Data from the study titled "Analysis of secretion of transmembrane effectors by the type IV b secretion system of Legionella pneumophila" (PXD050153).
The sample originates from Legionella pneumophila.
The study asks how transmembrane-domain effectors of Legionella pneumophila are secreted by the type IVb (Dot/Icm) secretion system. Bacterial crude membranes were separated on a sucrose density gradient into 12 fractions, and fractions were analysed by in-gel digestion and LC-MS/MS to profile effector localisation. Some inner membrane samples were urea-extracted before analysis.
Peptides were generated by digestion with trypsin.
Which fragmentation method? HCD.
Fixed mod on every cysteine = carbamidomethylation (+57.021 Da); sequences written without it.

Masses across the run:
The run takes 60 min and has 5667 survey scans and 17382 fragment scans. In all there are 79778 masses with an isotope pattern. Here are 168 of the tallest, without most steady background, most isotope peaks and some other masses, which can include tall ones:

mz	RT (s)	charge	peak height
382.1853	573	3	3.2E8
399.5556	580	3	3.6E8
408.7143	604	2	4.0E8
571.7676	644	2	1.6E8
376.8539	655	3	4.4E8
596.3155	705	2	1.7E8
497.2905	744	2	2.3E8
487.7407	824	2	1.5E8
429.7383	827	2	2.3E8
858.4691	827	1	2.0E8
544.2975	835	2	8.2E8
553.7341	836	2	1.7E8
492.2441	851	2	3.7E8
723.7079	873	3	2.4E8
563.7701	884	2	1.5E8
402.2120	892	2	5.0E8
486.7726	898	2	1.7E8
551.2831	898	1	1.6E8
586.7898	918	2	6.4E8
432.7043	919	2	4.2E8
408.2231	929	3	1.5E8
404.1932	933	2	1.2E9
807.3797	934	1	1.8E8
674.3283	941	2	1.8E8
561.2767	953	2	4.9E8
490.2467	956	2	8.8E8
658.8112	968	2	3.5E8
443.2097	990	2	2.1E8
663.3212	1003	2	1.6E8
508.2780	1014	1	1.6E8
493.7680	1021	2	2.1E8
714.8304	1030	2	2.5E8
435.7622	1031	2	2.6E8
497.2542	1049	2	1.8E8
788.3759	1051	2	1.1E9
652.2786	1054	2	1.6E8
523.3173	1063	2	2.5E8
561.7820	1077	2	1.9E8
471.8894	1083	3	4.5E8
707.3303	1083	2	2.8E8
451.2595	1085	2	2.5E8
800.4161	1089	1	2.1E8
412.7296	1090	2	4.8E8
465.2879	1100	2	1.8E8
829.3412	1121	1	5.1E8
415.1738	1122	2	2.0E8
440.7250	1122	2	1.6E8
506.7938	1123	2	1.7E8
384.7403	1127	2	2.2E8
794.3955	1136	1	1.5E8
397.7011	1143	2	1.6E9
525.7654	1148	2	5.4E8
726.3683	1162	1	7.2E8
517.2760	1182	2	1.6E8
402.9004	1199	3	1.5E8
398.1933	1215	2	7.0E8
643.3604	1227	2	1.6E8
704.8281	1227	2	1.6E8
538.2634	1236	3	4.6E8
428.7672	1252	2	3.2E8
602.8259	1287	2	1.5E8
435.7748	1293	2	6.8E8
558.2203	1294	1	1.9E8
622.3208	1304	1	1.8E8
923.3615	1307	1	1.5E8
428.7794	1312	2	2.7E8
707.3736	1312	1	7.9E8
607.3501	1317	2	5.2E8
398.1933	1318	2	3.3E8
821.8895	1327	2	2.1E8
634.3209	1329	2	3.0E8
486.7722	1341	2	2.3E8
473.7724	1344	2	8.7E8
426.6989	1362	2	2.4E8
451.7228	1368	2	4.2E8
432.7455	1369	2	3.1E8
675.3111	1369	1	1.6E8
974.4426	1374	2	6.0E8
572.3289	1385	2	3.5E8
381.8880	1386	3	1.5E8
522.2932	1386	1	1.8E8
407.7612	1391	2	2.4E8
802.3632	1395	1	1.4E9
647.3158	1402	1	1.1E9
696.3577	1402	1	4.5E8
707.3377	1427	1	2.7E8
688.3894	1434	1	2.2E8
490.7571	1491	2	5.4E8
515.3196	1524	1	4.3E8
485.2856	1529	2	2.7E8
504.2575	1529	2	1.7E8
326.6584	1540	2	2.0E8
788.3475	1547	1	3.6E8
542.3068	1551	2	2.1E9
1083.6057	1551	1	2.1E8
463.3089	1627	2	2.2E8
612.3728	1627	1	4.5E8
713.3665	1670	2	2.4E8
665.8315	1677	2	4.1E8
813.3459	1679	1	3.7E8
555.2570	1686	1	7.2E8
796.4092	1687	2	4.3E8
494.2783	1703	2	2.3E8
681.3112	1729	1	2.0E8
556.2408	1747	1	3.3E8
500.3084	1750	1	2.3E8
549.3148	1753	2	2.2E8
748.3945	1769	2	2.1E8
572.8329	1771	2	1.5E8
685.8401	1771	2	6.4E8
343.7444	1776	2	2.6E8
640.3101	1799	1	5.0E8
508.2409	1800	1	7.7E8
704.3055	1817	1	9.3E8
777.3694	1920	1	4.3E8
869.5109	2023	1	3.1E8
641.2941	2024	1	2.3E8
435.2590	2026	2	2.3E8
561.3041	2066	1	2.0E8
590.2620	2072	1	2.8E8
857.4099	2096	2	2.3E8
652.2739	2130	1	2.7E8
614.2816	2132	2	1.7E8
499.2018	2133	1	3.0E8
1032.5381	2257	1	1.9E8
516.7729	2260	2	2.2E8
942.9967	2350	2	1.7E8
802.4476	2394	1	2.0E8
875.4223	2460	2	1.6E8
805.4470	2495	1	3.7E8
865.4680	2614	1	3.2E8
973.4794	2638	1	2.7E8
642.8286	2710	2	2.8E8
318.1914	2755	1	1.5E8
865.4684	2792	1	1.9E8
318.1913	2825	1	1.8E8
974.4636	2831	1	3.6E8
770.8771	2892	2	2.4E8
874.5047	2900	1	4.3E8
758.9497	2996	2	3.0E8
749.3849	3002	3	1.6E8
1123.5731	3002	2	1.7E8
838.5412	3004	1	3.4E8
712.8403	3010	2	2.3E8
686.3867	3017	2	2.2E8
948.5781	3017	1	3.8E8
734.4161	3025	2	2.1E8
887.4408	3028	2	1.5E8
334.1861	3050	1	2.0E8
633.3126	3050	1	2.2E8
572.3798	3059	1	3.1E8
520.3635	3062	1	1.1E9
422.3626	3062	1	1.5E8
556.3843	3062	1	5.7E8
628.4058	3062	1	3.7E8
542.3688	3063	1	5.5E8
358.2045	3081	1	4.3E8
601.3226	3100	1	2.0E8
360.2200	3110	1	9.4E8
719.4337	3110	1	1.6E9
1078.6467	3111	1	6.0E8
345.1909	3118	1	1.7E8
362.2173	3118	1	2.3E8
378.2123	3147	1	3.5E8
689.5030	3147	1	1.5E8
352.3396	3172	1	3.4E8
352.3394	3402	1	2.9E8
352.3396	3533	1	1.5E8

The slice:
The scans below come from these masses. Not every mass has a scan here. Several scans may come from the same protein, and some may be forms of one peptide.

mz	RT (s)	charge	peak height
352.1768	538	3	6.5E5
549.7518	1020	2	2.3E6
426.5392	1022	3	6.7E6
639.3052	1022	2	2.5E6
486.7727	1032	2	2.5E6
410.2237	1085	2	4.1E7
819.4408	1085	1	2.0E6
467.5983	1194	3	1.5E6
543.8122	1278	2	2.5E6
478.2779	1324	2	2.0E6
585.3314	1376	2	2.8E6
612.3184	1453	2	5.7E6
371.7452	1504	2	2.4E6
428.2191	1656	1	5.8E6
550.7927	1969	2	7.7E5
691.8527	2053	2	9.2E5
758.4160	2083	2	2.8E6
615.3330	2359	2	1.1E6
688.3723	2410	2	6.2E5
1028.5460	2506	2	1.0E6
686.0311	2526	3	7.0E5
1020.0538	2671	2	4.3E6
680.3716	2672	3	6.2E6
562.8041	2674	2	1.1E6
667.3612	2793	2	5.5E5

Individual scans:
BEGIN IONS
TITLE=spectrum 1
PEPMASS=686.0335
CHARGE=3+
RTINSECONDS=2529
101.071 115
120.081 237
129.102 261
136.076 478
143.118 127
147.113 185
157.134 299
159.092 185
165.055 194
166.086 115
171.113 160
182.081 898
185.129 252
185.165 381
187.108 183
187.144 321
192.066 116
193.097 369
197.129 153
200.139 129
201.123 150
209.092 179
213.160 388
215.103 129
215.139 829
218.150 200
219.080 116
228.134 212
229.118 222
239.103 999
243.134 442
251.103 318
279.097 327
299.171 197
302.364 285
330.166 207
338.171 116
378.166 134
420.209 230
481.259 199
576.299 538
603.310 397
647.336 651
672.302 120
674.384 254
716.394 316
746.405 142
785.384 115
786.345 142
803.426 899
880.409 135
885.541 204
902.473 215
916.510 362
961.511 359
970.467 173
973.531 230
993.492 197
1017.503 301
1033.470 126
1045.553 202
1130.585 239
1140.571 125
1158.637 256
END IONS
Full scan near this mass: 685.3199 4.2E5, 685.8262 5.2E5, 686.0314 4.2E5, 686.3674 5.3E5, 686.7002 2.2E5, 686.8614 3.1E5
Peptide: AINPQ[Deamidated]M[Oxidation]IGQLGLGVAGVSDAK
ID confidence: fairly confident
Also possible: n/a
Protein: Outer membrane beta-barrel protein (JBK99_11505, A0A2S8CER9)
Peaks accounted for:
y1+ +K 147.113
y2+ +A 218.150
y4+ +SD 420.209
y6+ +GV 576.299
y7+ +A 647.336
y8+ +V 746.405
y9+ +G 803.426
y10+ +L 916.510
y11+ +G 973.531
b2+ +AI 185.129
b3+ +N 299.171
b6+ +PQ[Deamidated]M[Oxidation] 672.302
b7+ +I 785.384
b9+ +GQ 970.467
b11+ +LG 1140.571
y1-H2O+ 129.102
y2-H2O+ 200.139
y2-NH3+ 201.123
a2+ 157.134
internal-GLG 228.134
immonium Q 101.071

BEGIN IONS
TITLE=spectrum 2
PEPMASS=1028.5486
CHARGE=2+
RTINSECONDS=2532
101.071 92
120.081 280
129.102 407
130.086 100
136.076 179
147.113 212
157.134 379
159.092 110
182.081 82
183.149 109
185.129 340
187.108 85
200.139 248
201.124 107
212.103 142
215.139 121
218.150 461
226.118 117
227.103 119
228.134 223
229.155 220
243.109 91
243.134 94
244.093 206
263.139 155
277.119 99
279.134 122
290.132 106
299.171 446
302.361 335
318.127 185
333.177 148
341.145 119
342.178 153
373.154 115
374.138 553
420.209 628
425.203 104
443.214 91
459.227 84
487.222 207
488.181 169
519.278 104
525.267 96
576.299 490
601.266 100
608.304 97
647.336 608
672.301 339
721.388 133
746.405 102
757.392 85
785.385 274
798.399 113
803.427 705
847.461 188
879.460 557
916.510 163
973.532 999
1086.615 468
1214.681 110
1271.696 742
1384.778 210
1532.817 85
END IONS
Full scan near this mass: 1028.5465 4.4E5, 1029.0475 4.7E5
The same neutral mass as scan 1, at another charge and at about the same time. The peaks in common include scan 1's y2+, y4+, y6+, y7+, y8+, y9+, y10+ and y11+.
Peptide: AINPQ[Deamidated]M[Oxidation]IGQLGLGVAGVSDAK
ID confidence: fairly confident
Also possible: n/a
Protein: Outer membrane beta-barrel protein (JBK99_11505, A0A2S8CER9)
Peaks accounted for:
y1+ +K 147.113
y2+ +A 218.150
y3+ +D 333.177
y4+ +S 420.209
y5+ +V 519.278
y6+ +G 576.299
y7+ +A 647.336
y8+ +V 746.405
y9+ +G 803.427
y10+ +L 916.510
y11+ +G 973.532
y12+ +L 1086.615
y13+ +Q 1214.681
y14+ +G 1271.696
y15+ +I 1384.778
y18++ +PQ[Deamidated]M[Oxidation] 879.460
b2+ +AI 185.129
b3+ +N 299.171
b5+ +PQ[Deamidated] 525.267
b6+ +M[Oxidation] 672.301
b7+ +I 785.385
y1-H2O+ 129.102
y1-NH3+ 130.086
y2-H2O+ 200.139
y2-NH3+ 201.124
y18-CH4SO++ 847.461
b6-CH4SO+ 608.304
b7-CH4SO+ 721.388
a2+ 157.134
a7+ 757.392
internal-VS 187.108
internal-NP 212.103
internal-PQ[Deamidated] 227.103
internal-IN 228.134
internal-NPQ[Deamidated] 341.145
internal-PQ[Deamidated]M[Oxidation] 374.138
internal-PQ[Deamidated]M[Oxidation]I 487.222
internal-NPQ[Deamidated]M[Oxidation] 488.181
immonium Q 101.071

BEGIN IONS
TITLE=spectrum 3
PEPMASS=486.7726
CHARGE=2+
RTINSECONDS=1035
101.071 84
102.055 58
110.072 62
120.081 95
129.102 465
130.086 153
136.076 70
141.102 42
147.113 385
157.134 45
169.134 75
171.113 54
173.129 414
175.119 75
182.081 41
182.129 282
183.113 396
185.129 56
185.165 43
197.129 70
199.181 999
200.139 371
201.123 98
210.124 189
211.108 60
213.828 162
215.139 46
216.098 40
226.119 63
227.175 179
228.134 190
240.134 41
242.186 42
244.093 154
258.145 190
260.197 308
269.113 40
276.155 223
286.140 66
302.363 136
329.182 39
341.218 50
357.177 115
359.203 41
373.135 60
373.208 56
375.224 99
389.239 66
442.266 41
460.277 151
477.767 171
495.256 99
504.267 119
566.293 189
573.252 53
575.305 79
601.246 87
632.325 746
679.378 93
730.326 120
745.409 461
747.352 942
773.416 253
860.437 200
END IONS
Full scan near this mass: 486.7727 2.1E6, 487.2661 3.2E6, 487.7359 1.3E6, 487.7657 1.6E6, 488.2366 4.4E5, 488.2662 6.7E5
Peptide: QVIGDAIEK
ID confidence: confident
Also possible: n/a
Protein: Pyruvate dehydrogenase E1 component subunit alpha (lpg1558, Q5ZV82)
Peaks accounted for:
y1+ +K 147.113
y2+ +E 276.155
y3+ +I 389.239
y4+ +A 460.277
y5+ +D 575.305
y6+ +G 632.325
y7+ +I 745.409
y7++ 373.208
b2+ +QV 228.134
b3+ +I 341.218
y1-H2O+ 129.102
y1-NH3+ 130.086
y2-H2O+ 258.145
y4-H2O+ 442.266
b2-H2O+ 210.124
b2-NH3+ 211.108
b5-H2O+ 495.256
b6-H2O+ 566.293
b7-H2O+ 679.378
a1+ 101.071
a2+ 200.139
precursor-H2O++ 477.767
internal-GDA 244.093
internal-IGD 286.140
internal-IGDA 357.177
immonium E 102.055
Probably co-isolated: LINEEDIK [z=2] - b2+ 227.175, y2+ 260.197, y3+ 375.224, y4+ 504.267, y6+ 747.352, y7+ 860.437

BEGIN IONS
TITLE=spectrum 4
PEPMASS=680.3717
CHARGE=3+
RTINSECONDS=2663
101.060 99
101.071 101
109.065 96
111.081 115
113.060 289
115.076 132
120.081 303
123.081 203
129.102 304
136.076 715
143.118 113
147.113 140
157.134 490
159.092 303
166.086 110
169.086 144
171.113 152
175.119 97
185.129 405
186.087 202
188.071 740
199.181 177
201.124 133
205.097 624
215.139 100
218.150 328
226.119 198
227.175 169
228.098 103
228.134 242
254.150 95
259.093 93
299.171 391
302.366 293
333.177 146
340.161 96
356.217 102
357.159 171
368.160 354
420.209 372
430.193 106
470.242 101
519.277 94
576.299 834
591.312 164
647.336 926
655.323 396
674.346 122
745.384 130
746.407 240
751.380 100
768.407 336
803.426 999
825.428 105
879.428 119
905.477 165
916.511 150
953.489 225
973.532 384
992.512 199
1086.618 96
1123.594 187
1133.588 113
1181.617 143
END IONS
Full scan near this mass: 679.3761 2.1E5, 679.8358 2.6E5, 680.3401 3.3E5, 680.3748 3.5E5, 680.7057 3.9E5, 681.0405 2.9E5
Compared with scan 1, the neutral mass is about 16.99 Da lighter. The peaks in common include that scan's y2+, y4+, y6+, y7+, y8+, y9+, y10+ and y11+. Shifted by that mass: that scan's b6+ to 655.323, b7+ to 768.407, b9+ to 953.489, b11+ to 1123.594.
Peptide: AINPQMIGQLGLGVAGVSDAK
ID confidence: confident
Also possible: n/a
Protein: Outer membrane beta-barrel protein (JBK99_11505, A0A2S8CER9)
Peaks accounted for:
y1+ +K 147.113
y2+ +A 218.150
y3+ +D 333.177
y4+ +S 420.209
y5+ +V 519.277
y6+ +G 576.299
y7+ +A 647.336
y8+ +V 746.407
y9+ +G 803.426
y10+ +L 916.511
y11+ +G 973.532
y12+ +L 1086.618
b2+ +AI 185.129
b3+ +N 299.171
b6+ +PQM 655.323
b7+ +I 768.407
b8+ +G 825.428
b9+ +Q 953.489
b11+ +LG 1123.594
y1-H2O+ 129.102
y2-NH3+ 201.124
b7-NH3+ 751.380
a2+ 157.134
internal-IG-CO 143.118
internal-IG 171.113
internal-GQ 186.087
internal-PQ 226.119
internal-IN 228.134
internal-NPQ 340.161
internal-PQM 357.159
internal-PQMI 470.242
immonium Q 101.071

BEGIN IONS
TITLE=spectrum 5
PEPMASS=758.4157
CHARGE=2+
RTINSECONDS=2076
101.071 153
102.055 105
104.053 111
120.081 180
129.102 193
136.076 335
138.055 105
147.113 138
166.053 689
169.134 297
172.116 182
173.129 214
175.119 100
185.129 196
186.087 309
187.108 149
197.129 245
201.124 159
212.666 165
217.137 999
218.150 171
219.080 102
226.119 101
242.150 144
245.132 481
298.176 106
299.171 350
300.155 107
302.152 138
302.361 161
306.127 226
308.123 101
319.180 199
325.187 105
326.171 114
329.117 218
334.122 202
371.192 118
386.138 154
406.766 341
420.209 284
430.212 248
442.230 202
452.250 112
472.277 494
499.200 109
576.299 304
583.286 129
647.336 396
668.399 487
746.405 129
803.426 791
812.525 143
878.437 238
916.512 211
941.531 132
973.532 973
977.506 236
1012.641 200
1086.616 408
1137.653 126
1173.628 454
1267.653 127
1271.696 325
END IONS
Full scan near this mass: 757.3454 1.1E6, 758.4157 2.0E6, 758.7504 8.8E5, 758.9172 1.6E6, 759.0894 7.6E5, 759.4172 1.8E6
Against scan 4, the neutral mass is about 523.28 Da lighter. Recurring here: that scan's y4+, y6+, y7+, y8+, y9+, y10+, y11+ and y12+. Shifted by that mass: that scan's b7+ to 245.132 (b2+ here), b8+ to 302.152 (b3+ here), b9+ to 430.212 (b4+ here).
Peptide: MIGQLGLGVAGVSDAK
ID confidence: confident
Also possible: n/a
Protein: Outer membrane beta-barrel protein (JBK99_11505, A0A2S8CER9)
Peaks accounted for:
y1+ +K 147.113
y2+ +A 218.150
y4+ +SD 420.209
y6+ +GV 576.299
y7+ +A 647.336
y8+ +V 746.405
y9+ +G 803.426
y10+ +L 916.512
y11+ +G 973.532
y12+ +L 1086.616
y14+ +GQ 1271.696
b2+ +MI 245.132
b3+ +G 302.152
b4+ +Q 430.212
y1-H2O+ 129.102
y2-NH3+ 201.124
b6-NH3+ 583.286
a2+ 217.137
internal-GQ 186.087
internal-VS 187.108
internal-QL 242.150
internal-IGQ 299.171
immonium Q 101.071
immonium M 104.053

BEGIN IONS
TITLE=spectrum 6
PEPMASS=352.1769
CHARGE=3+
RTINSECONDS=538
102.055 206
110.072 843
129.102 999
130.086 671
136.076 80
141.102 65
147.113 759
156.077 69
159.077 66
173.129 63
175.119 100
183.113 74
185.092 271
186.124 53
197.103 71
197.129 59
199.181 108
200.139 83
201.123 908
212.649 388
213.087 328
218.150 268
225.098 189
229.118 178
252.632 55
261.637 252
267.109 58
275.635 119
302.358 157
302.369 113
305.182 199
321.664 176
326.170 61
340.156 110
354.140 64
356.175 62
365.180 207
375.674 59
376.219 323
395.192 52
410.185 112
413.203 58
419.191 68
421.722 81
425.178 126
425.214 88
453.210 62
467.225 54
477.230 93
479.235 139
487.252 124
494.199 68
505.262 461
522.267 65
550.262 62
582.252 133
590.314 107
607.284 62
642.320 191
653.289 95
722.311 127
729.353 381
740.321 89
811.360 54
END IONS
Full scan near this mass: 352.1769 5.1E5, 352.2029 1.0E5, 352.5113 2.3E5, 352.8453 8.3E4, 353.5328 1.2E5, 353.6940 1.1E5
Peptide: PDLSHEASAK
ID confidence: confident
Also possible: n/a
Protein: Type 4 adapter protein IcmW (icmW, Q5ZS31)
Peaks accounted for:
y1+ +K 147.113
y2+ +A 218.150
y3+ +S 305.182
y4+ +A 376.219
y5+ +E 505.262
y6+ +H 642.320
y6++ 321.664
y7+ +S 729.353
y7++ 365.180
y8++ +L 421.722
y9++ +D 479.235
b2+ +PD 213.087
b3+ +L 326.170
b4+ +S 413.203
b5+ +H 550.262
b5++ 275.635
b6++ +E 340.156
b7++ +A 375.674
b8++ +S 419.191
y1-H2O+ 129.102
y1-NH3+ 130.086
y2-H2O+ 200.139
y2-NH3+ 201.123
y5-H2O+ 487.252
y7-H2O++ 356.175
b4-H2O+ 395.192
b8-H2O++ 410.185
a2+ 185.092
a5+ 522.267
internal-AS 159.077
internal-SH-CO 197.103
internal-SH 225.098
internal-DL 229.118
internal-HE 267.109
internal-SHE 354.140
internal-SHEA 425.178
internal-DLSH 453.210
internal-LSHE 467.225
immonium E 102.055
immonium H 110.072

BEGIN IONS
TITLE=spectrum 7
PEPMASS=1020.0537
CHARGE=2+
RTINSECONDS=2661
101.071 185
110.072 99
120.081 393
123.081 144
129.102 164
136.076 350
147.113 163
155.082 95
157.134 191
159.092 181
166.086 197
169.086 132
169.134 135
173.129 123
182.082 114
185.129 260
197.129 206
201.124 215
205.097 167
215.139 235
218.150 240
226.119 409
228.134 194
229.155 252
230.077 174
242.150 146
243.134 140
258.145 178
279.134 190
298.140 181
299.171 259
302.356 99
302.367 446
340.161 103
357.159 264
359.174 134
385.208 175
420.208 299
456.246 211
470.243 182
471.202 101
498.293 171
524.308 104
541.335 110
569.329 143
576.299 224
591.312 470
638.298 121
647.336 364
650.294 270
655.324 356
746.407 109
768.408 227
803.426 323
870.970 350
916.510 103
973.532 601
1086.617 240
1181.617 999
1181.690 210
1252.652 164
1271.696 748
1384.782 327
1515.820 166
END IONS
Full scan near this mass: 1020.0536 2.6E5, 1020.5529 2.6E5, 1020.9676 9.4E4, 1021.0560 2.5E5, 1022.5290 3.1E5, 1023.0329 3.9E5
Same neutral mass as scan 4, in a different charge state and at about the same time. Shared peaks include scan 4's y4+, y6+, y7+, y8+, y9+, y10+, y11+ and y12+.
Peptide: AINPQMIGQLGLGVAGVSDAK
ID confidence: confident
Also possible: n/a
Protein: Outer membrane beta-barrel protein (JBK99_11505, A0A2S8CER9)
Peaks accounted for:
y1+ +K 147.113
y2+ +A 218.150
y4+ +SD 420.208
y6+ +GV 576.299
y7+ +A 647.336
y8+ +V 746.407
y9+ +G 803.426
y10+ +L 916.510
y11+ +G 973.532
y12+ +L 1086.617
y14+ +GQ 1271.696
y15+ +I 1384.782
y16+ +M 1515.820
y18++ +PQ 870.970
b2+ +AI 185.129
b3+ +N 299.171
b6+ +PQM 655.324
b7+ +I 768.408
y1-H2O+ 129.102
y2-NH3+ 201.124
b6-NH3+ 638.298
a2+ 157.134
internal-GLG 228.134
internal-NPQ 340.161
internal-PQM 357.159
internal-PQMI 470.243
internal-NPQM 471.202
immonium Q 101.071

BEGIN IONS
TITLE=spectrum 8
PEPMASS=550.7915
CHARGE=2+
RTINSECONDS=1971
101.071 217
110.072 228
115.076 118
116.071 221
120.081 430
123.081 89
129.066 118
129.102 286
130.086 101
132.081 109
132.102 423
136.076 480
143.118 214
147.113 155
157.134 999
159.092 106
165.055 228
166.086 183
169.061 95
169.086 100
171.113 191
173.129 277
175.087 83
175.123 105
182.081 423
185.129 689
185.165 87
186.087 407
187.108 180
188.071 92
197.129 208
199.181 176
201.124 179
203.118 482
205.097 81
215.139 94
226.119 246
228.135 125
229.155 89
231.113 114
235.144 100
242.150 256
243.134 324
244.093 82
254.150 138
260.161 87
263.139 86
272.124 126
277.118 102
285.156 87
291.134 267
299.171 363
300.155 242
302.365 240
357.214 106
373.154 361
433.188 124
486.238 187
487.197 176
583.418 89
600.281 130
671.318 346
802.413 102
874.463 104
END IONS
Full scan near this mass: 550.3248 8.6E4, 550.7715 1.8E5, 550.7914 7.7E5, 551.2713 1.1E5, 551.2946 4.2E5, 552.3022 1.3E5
Peptide: AINPQM[Oxidation]IGQL
ID confidence: confident
Also possible: n/a
Protein: Outer membrane beta-barrel protein (JBK99_11505, A0A2S8CER9)
Peaks accounted for:
y1+ +L 132.102
y2+ +Q 260.161
y7+ 802.413
b2+ +AI 185.129
b3+ +N 299.171
b6+ +PQM[Oxidation] 671.318
y2-H2O+ 242.150
y2-NH3+ 243.134
y3-NH3+ 300.155
a2+ 157.134
internal-PQM[Oxidation] 373.154
internal-PQM[Oxidation]I 486.238
internal-NPQM[Oxidation] 487.197
immonium Q 101.071

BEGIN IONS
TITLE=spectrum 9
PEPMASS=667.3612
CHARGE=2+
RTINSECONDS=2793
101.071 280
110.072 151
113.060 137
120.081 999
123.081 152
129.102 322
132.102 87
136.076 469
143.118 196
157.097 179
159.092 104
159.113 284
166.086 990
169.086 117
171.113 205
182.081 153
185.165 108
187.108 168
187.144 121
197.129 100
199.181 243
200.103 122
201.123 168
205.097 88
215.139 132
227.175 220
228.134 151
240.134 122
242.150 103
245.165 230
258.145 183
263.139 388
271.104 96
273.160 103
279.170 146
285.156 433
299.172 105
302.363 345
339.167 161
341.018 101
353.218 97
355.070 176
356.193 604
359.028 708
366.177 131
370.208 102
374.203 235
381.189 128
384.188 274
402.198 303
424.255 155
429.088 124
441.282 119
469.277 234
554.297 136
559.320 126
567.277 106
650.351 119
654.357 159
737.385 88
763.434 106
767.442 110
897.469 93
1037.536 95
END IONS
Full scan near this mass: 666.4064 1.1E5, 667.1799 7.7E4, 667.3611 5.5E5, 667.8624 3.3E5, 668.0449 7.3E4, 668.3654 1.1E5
Peptide: GVQALQGIGSSGLF
ID confidence: confident
Also possible: n/a
Protein: Intermembrane phospholipid transport system permease protein MlaE (ttg2B_1, A0A378K6B1)
Peaks accounted for:
y1+ +F 166.086
y2+ +L 279.170
y6+ 567.277
y8+ +GI 737.385
b2+ +GV 157.097
b3+ +Q 285.156
b4+ +A 356.193
b5+ +L 469.277
b7+ +QG 654.357
b8+ +I 767.442
b4-NH3+ 339.167
b12-H2O+ 1037.536
a2+ 129.102
a5+ 441.282
internal-GIG 228.134
internal-IGS-H2O 240.134
internal-IGS 258.145
internal-VQA 299.172
internal-ALQG 370.208
immonium Q 101.071
immonium F 120.081

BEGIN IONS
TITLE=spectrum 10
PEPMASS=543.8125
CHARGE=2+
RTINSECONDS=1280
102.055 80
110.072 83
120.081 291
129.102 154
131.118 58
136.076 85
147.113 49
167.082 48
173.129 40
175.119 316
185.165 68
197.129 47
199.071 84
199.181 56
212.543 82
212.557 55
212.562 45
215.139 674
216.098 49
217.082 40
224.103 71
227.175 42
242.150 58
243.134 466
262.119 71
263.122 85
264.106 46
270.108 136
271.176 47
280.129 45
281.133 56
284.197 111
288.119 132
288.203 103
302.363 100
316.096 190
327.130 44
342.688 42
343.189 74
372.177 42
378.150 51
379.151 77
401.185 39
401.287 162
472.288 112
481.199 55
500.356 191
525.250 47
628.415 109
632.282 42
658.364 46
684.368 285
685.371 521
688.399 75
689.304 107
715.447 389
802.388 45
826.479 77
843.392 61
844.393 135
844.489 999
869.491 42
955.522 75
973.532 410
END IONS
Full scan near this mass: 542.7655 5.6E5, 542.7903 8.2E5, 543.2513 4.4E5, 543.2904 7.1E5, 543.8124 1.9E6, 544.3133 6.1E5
Peptide: IEESQVIIR
ID confidence: confident
Also possible: n/a
Protein: General secretion pathway protein C (lspC, A0A130PW51)
Peaks accounted for:
y1+ +R 175.119
y2+ +I 288.203
y3+ +I 401.287
y4+ +V 500.356
y5+ +Q 628.415
y6+ +S 715.447
y7+ +E 844.489
y8+ +E 973.532
b2+ +IE 243.134
b3+ +E 372.177
y2-NH3+ 271.176
y7-H2O+ 826.479
y8-H2O+ 955.522
a2+ 215.139
internal-ES-H2O 199.071
internal-II-CO 199.181
internal-SQ 216.098
internal-ES 217.082
internal-II 227.175
immonium E 102.055

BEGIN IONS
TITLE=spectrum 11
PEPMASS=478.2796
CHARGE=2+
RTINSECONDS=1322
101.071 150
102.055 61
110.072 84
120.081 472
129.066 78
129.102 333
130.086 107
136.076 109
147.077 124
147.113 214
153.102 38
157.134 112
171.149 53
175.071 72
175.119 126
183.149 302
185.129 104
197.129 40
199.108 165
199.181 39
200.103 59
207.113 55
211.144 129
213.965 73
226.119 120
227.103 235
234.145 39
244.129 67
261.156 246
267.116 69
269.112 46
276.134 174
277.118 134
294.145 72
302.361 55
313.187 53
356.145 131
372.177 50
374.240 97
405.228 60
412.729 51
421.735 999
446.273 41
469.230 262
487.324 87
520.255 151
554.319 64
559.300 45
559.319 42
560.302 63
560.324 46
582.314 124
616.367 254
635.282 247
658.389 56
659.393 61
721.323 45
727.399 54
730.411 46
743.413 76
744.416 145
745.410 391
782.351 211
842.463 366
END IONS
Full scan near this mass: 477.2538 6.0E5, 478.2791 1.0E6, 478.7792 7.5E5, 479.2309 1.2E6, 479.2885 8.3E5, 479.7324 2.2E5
Peptide: LPEELINK
ID confidence: confident
Also possible: n/a
Protein: Dot/Icm T4SS effector Ceg5 (ceg5, A0AAN5T1E9)
Peaks accounted for:
y1+ +K 147.113
y2+ +N 261.156
y3+ +I 374.240
y4+ +L 487.324
y5+ +E 616.367
y6+ +E 745.410
y7+ +P 842.463
y7++ 421.735
b2+ +LP 211.144
b4+ +EE 469.230
b5+ +L 582.314
y1-H2O+ 129.102
y1-NH3+ 130.086
y2-NH3+ 244.129
y6-H2O+ 727.399
y7-H2O++ 412.729
a2+ 183.149
a5+ 554.319
internal-PE-CO 199.108
internal-PE 227.103
internal-PEE 356.145
internal-EEL 372.177
immonium E 102.055

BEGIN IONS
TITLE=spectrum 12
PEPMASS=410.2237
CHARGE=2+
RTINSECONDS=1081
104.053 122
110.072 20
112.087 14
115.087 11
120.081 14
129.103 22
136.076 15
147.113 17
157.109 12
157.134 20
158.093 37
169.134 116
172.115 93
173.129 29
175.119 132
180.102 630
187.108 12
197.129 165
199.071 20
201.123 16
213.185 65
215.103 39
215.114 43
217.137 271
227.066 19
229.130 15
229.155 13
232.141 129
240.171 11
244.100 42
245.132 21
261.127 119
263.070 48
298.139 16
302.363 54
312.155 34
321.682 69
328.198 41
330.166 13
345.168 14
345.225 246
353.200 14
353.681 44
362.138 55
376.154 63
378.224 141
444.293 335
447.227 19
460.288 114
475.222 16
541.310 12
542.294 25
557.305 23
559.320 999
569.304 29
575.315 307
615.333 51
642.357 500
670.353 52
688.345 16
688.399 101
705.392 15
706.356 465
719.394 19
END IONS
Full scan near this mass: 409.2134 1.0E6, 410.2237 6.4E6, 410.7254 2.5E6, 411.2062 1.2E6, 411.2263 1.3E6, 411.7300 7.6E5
Peptide: IM[Oxidation]DVLGR
ID confidence: fairly confident
Also possible: MLDTIAR, doubtful
The evidence is split between these peptides.
Protein: ATP synthase subunit beta (atpD, Q5ZRA1)
Fragments explained for the first candidate:
y1+ +R 175.119
y2+ +G 232.141
y3+ +L 345.225
y4+ +V 444.293
y5+ +D 559.320
y6+ +M[Oxidation] 706.356
y6++ 353.681
b2+ +IM[Oxidation] 261.127
b3+ +D 376.154
b4+ +V 475.222
y1-H2O+ 157.109
y1-NH3+ 158.093
y2-NH3+ 215.114
y3-NH3+ 328.198
y5-H2O+ 541.310
y5-NH3+ 542.294
y6-CH4SO+ 642.357
y6-H2O+ 688.345
y6-CH4SO++ 321.682
y6-NH3++ 345.168
b2-CH4SO+ 197.129
b3-CH4SO+ 312.155
a4+ 447.227
precursor-CH4SO++ 378.224
internal-DV-CO 187.108
internal-DV 215.103
internal-M[Oxidation]D 263.070
internal-M[Oxidation]DV 362.138
immonium M 104.053
immonium R-NH3 112.087

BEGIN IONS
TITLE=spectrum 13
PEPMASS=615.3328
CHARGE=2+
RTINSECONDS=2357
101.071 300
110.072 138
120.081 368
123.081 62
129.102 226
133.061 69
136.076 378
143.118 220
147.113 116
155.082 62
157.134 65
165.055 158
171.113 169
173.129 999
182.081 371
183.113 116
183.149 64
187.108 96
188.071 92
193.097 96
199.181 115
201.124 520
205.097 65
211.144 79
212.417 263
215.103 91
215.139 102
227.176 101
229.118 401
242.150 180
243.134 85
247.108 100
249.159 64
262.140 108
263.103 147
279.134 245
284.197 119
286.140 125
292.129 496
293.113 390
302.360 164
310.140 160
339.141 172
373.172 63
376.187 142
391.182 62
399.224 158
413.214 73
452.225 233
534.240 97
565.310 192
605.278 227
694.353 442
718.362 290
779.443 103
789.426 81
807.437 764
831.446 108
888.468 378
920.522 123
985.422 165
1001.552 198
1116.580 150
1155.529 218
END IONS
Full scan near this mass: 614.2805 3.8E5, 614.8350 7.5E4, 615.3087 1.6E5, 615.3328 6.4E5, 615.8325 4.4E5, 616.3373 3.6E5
Peptide: IDLGLLAE[Methyl]EDK
ID confidence: fairly confident
Also possible: n/a
Protein: Type 4 adapter protein IcmW (icmW, Q5ZS31)
Peaks accounted for:
y1+ +K 147.113
y2+ +D 262.140
y3+ +E 391.182
y4+ +E[Methyl] 534.240
y5+ +A 605.278
y6+ +L 718.362
y7+ +L 831.446
y8+ +G 888.468
y9+ +L 1001.552
y10+ +D 1116.580
b2+ +ID 229.118
b4+ +LG 399.224
y1-H2O+ 129.102
y3-H2O+ 373.172
a2+ 201.124
internal-LGL 284.197
internal-DLG 286.140

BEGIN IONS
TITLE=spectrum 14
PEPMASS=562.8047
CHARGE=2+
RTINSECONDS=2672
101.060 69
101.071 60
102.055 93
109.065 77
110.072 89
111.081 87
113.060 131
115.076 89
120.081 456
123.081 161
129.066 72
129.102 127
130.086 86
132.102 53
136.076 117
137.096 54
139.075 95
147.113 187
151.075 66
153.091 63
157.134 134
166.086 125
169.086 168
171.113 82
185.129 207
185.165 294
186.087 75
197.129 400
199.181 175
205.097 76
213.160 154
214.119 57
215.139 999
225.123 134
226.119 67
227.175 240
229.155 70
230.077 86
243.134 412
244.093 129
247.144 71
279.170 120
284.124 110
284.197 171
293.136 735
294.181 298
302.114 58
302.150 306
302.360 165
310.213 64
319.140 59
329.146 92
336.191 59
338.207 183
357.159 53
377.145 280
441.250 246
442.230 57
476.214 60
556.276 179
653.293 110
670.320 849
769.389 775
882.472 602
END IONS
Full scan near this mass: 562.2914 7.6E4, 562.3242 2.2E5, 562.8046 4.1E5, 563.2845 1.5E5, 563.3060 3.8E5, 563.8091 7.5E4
Peptide: ELLVNDFFK
ID confidence: confident
Also possible: n/a
Protein: Dot/Icm T4SS effector Ceg5 (ceg5, A0AAN5T1E9)
Peaks accounted for:
y1+ +K 147.113
y2+ +F 294.181
y3+ +F 441.250
y4+ +D 556.276
y5+ +N 670.320
y6+ +V 769.389
y7+ +L 882.472
b2+ +EL 243.134
y1-H2O+ 129.102
y1-NH3+ 130.086
y5-NH3+ 653.293
b2-H2O+ 225.123
b3-H2O+ 338.207
a1+ 102.055
a2+ 215.139
internal-LV-CO 185.165
internal-LL-CO 199.181
internal-LV 213.160
internal-VN 214.119
internal-LL 227.175
internal-ND 230.077
internal-VND 329.146
internal-NDF 377.145
internal-LVND 442.230
internal-VNDF 476.214
immonium F 120.081

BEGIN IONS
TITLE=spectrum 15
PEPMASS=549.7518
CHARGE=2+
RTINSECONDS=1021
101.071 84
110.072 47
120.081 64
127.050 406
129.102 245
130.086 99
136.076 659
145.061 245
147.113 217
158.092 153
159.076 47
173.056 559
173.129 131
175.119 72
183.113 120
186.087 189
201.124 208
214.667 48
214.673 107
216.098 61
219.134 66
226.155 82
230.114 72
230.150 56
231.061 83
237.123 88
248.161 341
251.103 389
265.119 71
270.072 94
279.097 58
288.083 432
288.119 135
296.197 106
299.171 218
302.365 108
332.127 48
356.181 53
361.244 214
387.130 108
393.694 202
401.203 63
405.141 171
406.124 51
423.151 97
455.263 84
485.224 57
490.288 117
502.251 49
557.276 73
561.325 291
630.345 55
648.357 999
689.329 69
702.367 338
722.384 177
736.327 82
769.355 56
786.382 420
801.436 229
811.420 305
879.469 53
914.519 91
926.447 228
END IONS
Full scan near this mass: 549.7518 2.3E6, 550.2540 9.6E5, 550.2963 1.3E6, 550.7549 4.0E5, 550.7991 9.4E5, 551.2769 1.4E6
Peptide: GDDYSAELTK
ID confidence: confident
Also possible: n/a
Protein: Acyltransferase (oatA_2, A0A378KCL8)
Peaks accounted for:
y1+ +K 147.113
y2+ +T 248.161
y3+ +L 361.244
y4+ +E 490.288
y5+ +A 561.325
y6+ +S 648.357
y7+ +Y 811.420
y8+ +D 926.447
b2+ +GD 173.056
b3+ +D 288.083
y1-H2O+ 129.102
y1-NH3+ 130.086
y2-H2O+ 230.150
y6-H2O+ 630.345
b3-H2O+ 270.072
a2+ 145.061
internal-SA 159.076
internal-DD 231.061
internal-YS 251.103
internal-DY 279.097
internal-SAE 288.119
internal-SAEL 401.203
immonium Y 136.076

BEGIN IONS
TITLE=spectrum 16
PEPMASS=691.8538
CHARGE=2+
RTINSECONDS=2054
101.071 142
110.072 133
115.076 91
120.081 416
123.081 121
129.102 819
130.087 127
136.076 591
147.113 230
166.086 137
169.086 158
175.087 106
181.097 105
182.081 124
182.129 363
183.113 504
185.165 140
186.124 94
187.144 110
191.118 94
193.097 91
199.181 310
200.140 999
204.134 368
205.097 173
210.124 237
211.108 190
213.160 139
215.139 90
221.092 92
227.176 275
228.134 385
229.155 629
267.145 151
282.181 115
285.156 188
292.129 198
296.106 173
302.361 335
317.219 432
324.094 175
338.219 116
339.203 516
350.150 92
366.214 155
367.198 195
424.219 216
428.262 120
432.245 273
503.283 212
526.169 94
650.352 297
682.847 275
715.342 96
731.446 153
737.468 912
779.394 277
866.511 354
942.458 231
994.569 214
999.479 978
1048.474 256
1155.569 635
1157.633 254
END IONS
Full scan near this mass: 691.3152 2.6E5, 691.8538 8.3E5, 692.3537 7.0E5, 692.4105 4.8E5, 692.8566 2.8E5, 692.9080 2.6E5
Peptide: QVGVGYEFADLGK
ID confidence: confident
Also possible: n/a
Protein: Outer membrane beta-barrel protein (JBK99_11505, A0A2S8CER9)
Peaks accounted for:
y1+ +K 147.113
y2+ +G 204.134
y3+ +L 317.219
y4+ +D 432.245
y5+ +A 503.283
y6+ +F 650.352
y7+ +E 779.394
y8+ +Y 942.458
y9+ +G 999.479
y11+ +GV 1155.569
b2+ +QV 228.134
b3+ +G 285.156
y1-H2O+ 129.102
y1-NH3+ 130.087
y2-H2O+ 186.124
b2-H2O+ 210.124
b2-NH3+ 211.108
b3-H2O+ 267.145
b4-H2O+ 366.214
b4-NH3+ 367.198
b5-NH3+ 424.219
b7-H2O+ 715.342
b10-H2O+ 1048.474
a1+ 101.071
a2+ 200.140
precursor-H2O++ 682.847
internal-GY-CO 193.097
internal-GY 221.092
immonium F 120.081
immonium Y 136.076

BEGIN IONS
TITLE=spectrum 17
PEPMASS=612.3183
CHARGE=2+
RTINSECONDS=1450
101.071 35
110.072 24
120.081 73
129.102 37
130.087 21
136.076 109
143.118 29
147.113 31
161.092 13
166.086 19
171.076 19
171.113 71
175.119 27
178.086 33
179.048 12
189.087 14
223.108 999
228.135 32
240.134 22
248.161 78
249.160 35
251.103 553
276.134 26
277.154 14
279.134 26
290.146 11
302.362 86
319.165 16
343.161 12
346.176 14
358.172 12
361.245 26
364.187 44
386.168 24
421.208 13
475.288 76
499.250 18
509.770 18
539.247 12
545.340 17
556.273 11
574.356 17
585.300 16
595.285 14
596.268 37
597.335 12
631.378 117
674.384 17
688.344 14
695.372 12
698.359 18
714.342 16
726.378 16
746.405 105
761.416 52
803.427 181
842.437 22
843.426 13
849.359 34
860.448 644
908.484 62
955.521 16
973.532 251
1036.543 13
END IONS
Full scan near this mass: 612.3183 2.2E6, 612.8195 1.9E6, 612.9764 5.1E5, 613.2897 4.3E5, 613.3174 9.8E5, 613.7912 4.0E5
Peptide: SYLGGDGVNITK
ID confidence: confident
Also possible: n/a
Protein: Outer membrane beta-barrel protein (JBK99_11505, A0A2S8CER9)
Peaks accounted for:
y1+ +K 147.113
y2+ +T 248.161
y3+ +I 361.245
y4+ +N 475.288
y5+ +V 574.356
y6+ +G 631.378
y7+ +D 746.405
y8+ +G 803.427
y9+ +G 860.448
y10+ +L 973.532
b2+ +SY 251.103
b3+ +L 364.187
b4+ +G 421.208
y1-H2O+ 129.102
y1-NH3+ 130.087
y9-H2O+ 842.437
y9-NH3+ 843.426
y10-H2O+ 955.521
b3-H2O+ 346.176
a2+ 223.108
internal-LG-CO 143.118
internal-LG 171.113
internal-NI 228.135
internal-YL-CO 249.160
internal-YL 277.154
internal-LGGD 343.161
internal-DGVN 386.168
immonium Y 136.076

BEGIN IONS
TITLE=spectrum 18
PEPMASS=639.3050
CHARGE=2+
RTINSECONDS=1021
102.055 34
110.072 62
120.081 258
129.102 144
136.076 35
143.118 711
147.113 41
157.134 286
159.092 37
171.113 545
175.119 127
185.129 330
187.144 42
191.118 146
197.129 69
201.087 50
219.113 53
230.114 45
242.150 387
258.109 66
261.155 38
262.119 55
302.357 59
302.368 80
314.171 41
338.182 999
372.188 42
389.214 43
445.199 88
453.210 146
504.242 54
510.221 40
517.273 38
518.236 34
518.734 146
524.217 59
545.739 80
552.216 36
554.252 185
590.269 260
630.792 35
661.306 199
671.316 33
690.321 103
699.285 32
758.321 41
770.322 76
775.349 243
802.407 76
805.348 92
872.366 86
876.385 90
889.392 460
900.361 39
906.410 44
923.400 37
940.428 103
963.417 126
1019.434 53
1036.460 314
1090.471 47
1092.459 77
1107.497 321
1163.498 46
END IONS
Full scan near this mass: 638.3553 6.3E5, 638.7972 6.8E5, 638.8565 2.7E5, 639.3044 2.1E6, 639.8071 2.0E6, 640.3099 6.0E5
Peptide: GIAFNNAHDYR
ID confidence: confident
Also possible: n/a
Protein: Outer membrane beta-barrel protein (JBK99_11505, A0A2S8CER9)
Peaks accounted for:
y1+ +R 175.119
y2+ +Y 338.182
y3+ +D 453.210
y4+ +H 590.269
y5+ +A 661.306
y6+ +N 775.349
y7+ +N 889.392
y7++ 445.199
y8+ +F 1036.460
y8++ 518.734
y9+ +A 1107.497
y9++ 554.252
b2+ +GI 171.113
b3+ +A 242.150
b4+ +F 389.214
b9+ 940.428
y6-NH3+ 758.321
y7-NH3+ 872.366
y8-NH3+ 1019.434
y8-NH3++ 510.221
y9-NH3+ 1090.471
y9-NH3++ 545.739
b7-NH3+ 671.316
b9-NH3+ 923.400
a2+ 143.118
precursor-NH3++ 630.792
internal-IA-CO 157.134
internal-IA 185.129
internal-AF-CO 191.118
internal-AF 219.113
internal-FN 262.119
immonium H 110.072
immonium F 120.081
immonium Y 136.076

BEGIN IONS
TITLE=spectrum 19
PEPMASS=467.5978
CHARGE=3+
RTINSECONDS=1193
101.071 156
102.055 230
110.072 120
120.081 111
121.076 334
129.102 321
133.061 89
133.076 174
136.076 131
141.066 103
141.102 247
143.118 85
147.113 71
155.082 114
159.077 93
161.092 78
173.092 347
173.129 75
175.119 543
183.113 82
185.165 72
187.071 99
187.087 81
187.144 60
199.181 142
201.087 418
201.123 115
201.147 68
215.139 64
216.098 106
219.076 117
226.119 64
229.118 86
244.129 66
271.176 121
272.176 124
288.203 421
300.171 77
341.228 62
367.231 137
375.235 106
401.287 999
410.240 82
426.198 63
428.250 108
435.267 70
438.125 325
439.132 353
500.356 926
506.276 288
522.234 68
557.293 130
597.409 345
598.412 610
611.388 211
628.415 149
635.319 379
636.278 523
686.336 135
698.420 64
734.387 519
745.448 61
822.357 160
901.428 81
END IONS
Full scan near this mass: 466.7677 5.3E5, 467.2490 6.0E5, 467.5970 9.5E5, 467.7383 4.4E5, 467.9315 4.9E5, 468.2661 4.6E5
Against scan 10, this peptide measures about 314.16 Da heavier. The peaks in common include scan 10's y1+, y2+, y3+, y4+ and y5+. Shifted by that mass: that scan's b2+ to 557.293 (b5+ here), b3+ to 686.336 (b6+ here).
Peptide: ADKIEESQVIIR
ID confidence: confident
Also possible: n/a
Protein: General secretion pathway protein C (lspC, A0A130PW51)
Peaks accounted for:
y1+ +R 175.119
y2+ +I 288.203
y3+ +I 401.287
y3++ 201.147
y4+ +V 500.356
y5+ +Q 628.415
b2+ +AD 187.071
b4+ +KI 428.250
b5+ +E 557.293
b6+ +E 686.336
b8+ +SQ 901.428
y2-NH3+ 271.176
y5-NH3+ 611.388
y6-NH3+ 698.420
b4-H2O+ 410.240
a2+ 159.077
immonium Q 101.071
immonium E 102.055

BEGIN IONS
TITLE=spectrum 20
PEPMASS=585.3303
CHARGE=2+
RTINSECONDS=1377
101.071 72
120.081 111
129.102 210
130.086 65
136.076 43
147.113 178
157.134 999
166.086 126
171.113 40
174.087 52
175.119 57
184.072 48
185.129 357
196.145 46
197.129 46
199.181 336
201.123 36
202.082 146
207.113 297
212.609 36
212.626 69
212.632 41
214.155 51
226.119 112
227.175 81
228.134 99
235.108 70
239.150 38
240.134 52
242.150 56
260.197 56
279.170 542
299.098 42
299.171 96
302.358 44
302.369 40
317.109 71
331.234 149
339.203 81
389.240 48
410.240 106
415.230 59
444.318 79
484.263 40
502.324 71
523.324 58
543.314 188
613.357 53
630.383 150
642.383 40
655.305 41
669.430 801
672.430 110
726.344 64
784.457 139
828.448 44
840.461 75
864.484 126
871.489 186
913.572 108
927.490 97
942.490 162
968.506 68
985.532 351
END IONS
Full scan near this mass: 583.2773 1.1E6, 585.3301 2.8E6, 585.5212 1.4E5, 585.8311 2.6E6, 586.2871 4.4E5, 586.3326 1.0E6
Peptide: ALNSDPQIALK
ID confidence: confident
Also possible: n/a
Protein: Dot/Icm T4SS effector Ceg5 (ceg5, A0AAN5T1E9)
Peaks accounted for:
y1+ +K 147.113
y2+ +L 260.197
y3+ +A 331.234
y4+ +I 444.318
y6+ +PQ 669.430
y7+ +D 784.457
y8+ +S 871.489
y9+ +N 985.532
b2+ +AL 185.129
b3+ +N 299.171
b7+ 726.344
y1-H2O+ 129.102
y1-NH3+ 130.086
y9-NH3+ 968.506
y9-H2O++ 484.263
a2+ 157.134
internal-NS-CO 174.087
internal-NS-H2O 184.072
internal-NS 202.082
internal-QI-CO 214.155
internal-PQ 226.119
internal-LN 228.134
internal-QI 242.150
internal-NSD-H2O 299.098
internal-NSD 317.109
internal-PQI 339.203
internal-PQIA 410.240
internal-PQIAL 523.324
immonium Q 101.071

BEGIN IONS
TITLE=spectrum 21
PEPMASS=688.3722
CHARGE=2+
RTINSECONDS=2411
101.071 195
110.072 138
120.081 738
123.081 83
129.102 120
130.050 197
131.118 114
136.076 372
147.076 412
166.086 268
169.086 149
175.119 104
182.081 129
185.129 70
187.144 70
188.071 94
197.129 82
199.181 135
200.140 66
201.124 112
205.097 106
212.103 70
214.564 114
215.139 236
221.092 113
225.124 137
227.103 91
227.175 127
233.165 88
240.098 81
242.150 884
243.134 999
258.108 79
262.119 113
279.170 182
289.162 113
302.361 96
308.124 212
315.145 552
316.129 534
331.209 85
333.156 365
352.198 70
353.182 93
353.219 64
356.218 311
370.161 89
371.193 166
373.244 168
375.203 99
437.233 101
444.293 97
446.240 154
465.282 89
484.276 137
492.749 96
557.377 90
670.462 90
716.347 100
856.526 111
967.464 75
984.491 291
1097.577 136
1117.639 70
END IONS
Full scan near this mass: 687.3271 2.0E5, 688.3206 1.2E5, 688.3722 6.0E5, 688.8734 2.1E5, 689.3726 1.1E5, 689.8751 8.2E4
Peptide: LTHLYNNQLLF
ID confidence: confident
Also possible: n/a
Protein: Outer membrane beta-barrel protein (JBK99_11505, A0A2S8CER9)
Peaks accounted for:
y1+ +F 166.086
y2+ +L 279.170
b2+ +LT 215.139
b3+ +H 352.198
b4+ +L 465.282
b8+ 984.491
b8++ 492.749
b9+ +L 1097.577
b2-H2O+ 197.129
b8-NH3+ 967.464
a2+ 187.144
immonium Q 101.071
immonium H 110.072
immonium F 120.081
immonium Y 136.076

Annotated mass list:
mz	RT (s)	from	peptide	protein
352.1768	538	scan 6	PDLSHEASAK	icmW
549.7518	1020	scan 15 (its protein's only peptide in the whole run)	GDDYSAELTK	Acyltransferase (A0A378KCL8) (rests on one peptide)
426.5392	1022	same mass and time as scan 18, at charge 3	GIAFNNAHDYR	Outer membrane beta-barrel protein (A0A2S8CER9)
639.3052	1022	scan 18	GIAFNNAHDYR	Outer membrane beta-barrel protein (A0A2S8CER9)
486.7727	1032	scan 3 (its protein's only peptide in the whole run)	QVIGDAIEK	Pyruvate dehydrogenase E1 component subunit alpha (Q5ZV82) (rests on one peptide)
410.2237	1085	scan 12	IM[Oxidation]DVLGR	atpD
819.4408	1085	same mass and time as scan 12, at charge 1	IM[Oxidation]DVLGR	atpD
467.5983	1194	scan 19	ADKIEESQVIIR	lspC
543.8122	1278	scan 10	IEESQVIIR	lspC
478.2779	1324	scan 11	LPEELINK	ceg5
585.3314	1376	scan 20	ALNSDPQIALK	ceg5
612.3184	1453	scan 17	SYLGGDGVNITK	Outer membrane beta-barrel protein (A0A2S8CER9)
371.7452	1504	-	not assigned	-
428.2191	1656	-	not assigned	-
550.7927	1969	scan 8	AINPQM[Oxidation]IGQL	Outer membrane beta-barrel protein (A0A2S8CER9)
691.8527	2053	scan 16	QVGVGYEFADLGK	Outer membrane beta-barrel protein (A0A2S8CER9)
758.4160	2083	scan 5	MIGQLGLGVAGVSDAK	Outer membrane beta-barrel protein (A0A2S8CER9)
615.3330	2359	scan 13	IDLGLLAE[Methyl]EDK	icmW
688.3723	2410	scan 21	LTHLYNNQLLF	Outer membrane beta-barrel protein (A0A2S8CER9)
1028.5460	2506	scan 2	AINPQ[Deamidated]M[Oxidation]IGQLGLGVAGVSDAK	Outer membrane beta-barrel protein (A0A2S8CER9)
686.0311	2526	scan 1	AINPQ[Deamidated]M[Oxidation]IGQLGLGVAGVSDAK	Outer membrane beta-barrel protein (A0A2S8CER9)
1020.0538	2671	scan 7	AINPQMIGQLGLGVAGVSDAK	Outer membrane beta-barrel protein (A0A2S8CER9)
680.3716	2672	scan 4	AINPQMIGQLGLGVAGVSDAK	Outer membrane beta-barrel protein (A0A2S8CER9)
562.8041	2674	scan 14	ELLVNDFFK	ceg5
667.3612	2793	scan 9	GVQALQGIGSSGLF	Intermembrane phospholipid transport system permease protein MlaE (A0A378K6B1)

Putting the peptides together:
- Scans 1, 2, 4, 5, 7, 8, 16, 17, 18 and 21: 7 peptides of Outer membrane beta-barrel protein (JBK99_11505, A0A2S8CER9). These scans cover residues 98-118, 166-176, 215-239 and 243-253 of its 260 residues.
- Scans 6 and 13: 2 peptides of Type 4 adapter protein IcmW (icmW, Q5ZS31). These scans cover residues 2-11 and 59-69 of its 151 residues.
- Scans 10 and 19: 2 peptides of General secretion pathway protein C (lspC, A0A130PW51). These scans cover residues 99-110 of its 169 residues.
- Scans 11, 14 and 20: 3 peptides of Dot/Icm T4SS effector Ceg5 (ceg5, A0AAN5T1E9). These scans cover residues 70-89 and 280-287 of its 317 residues.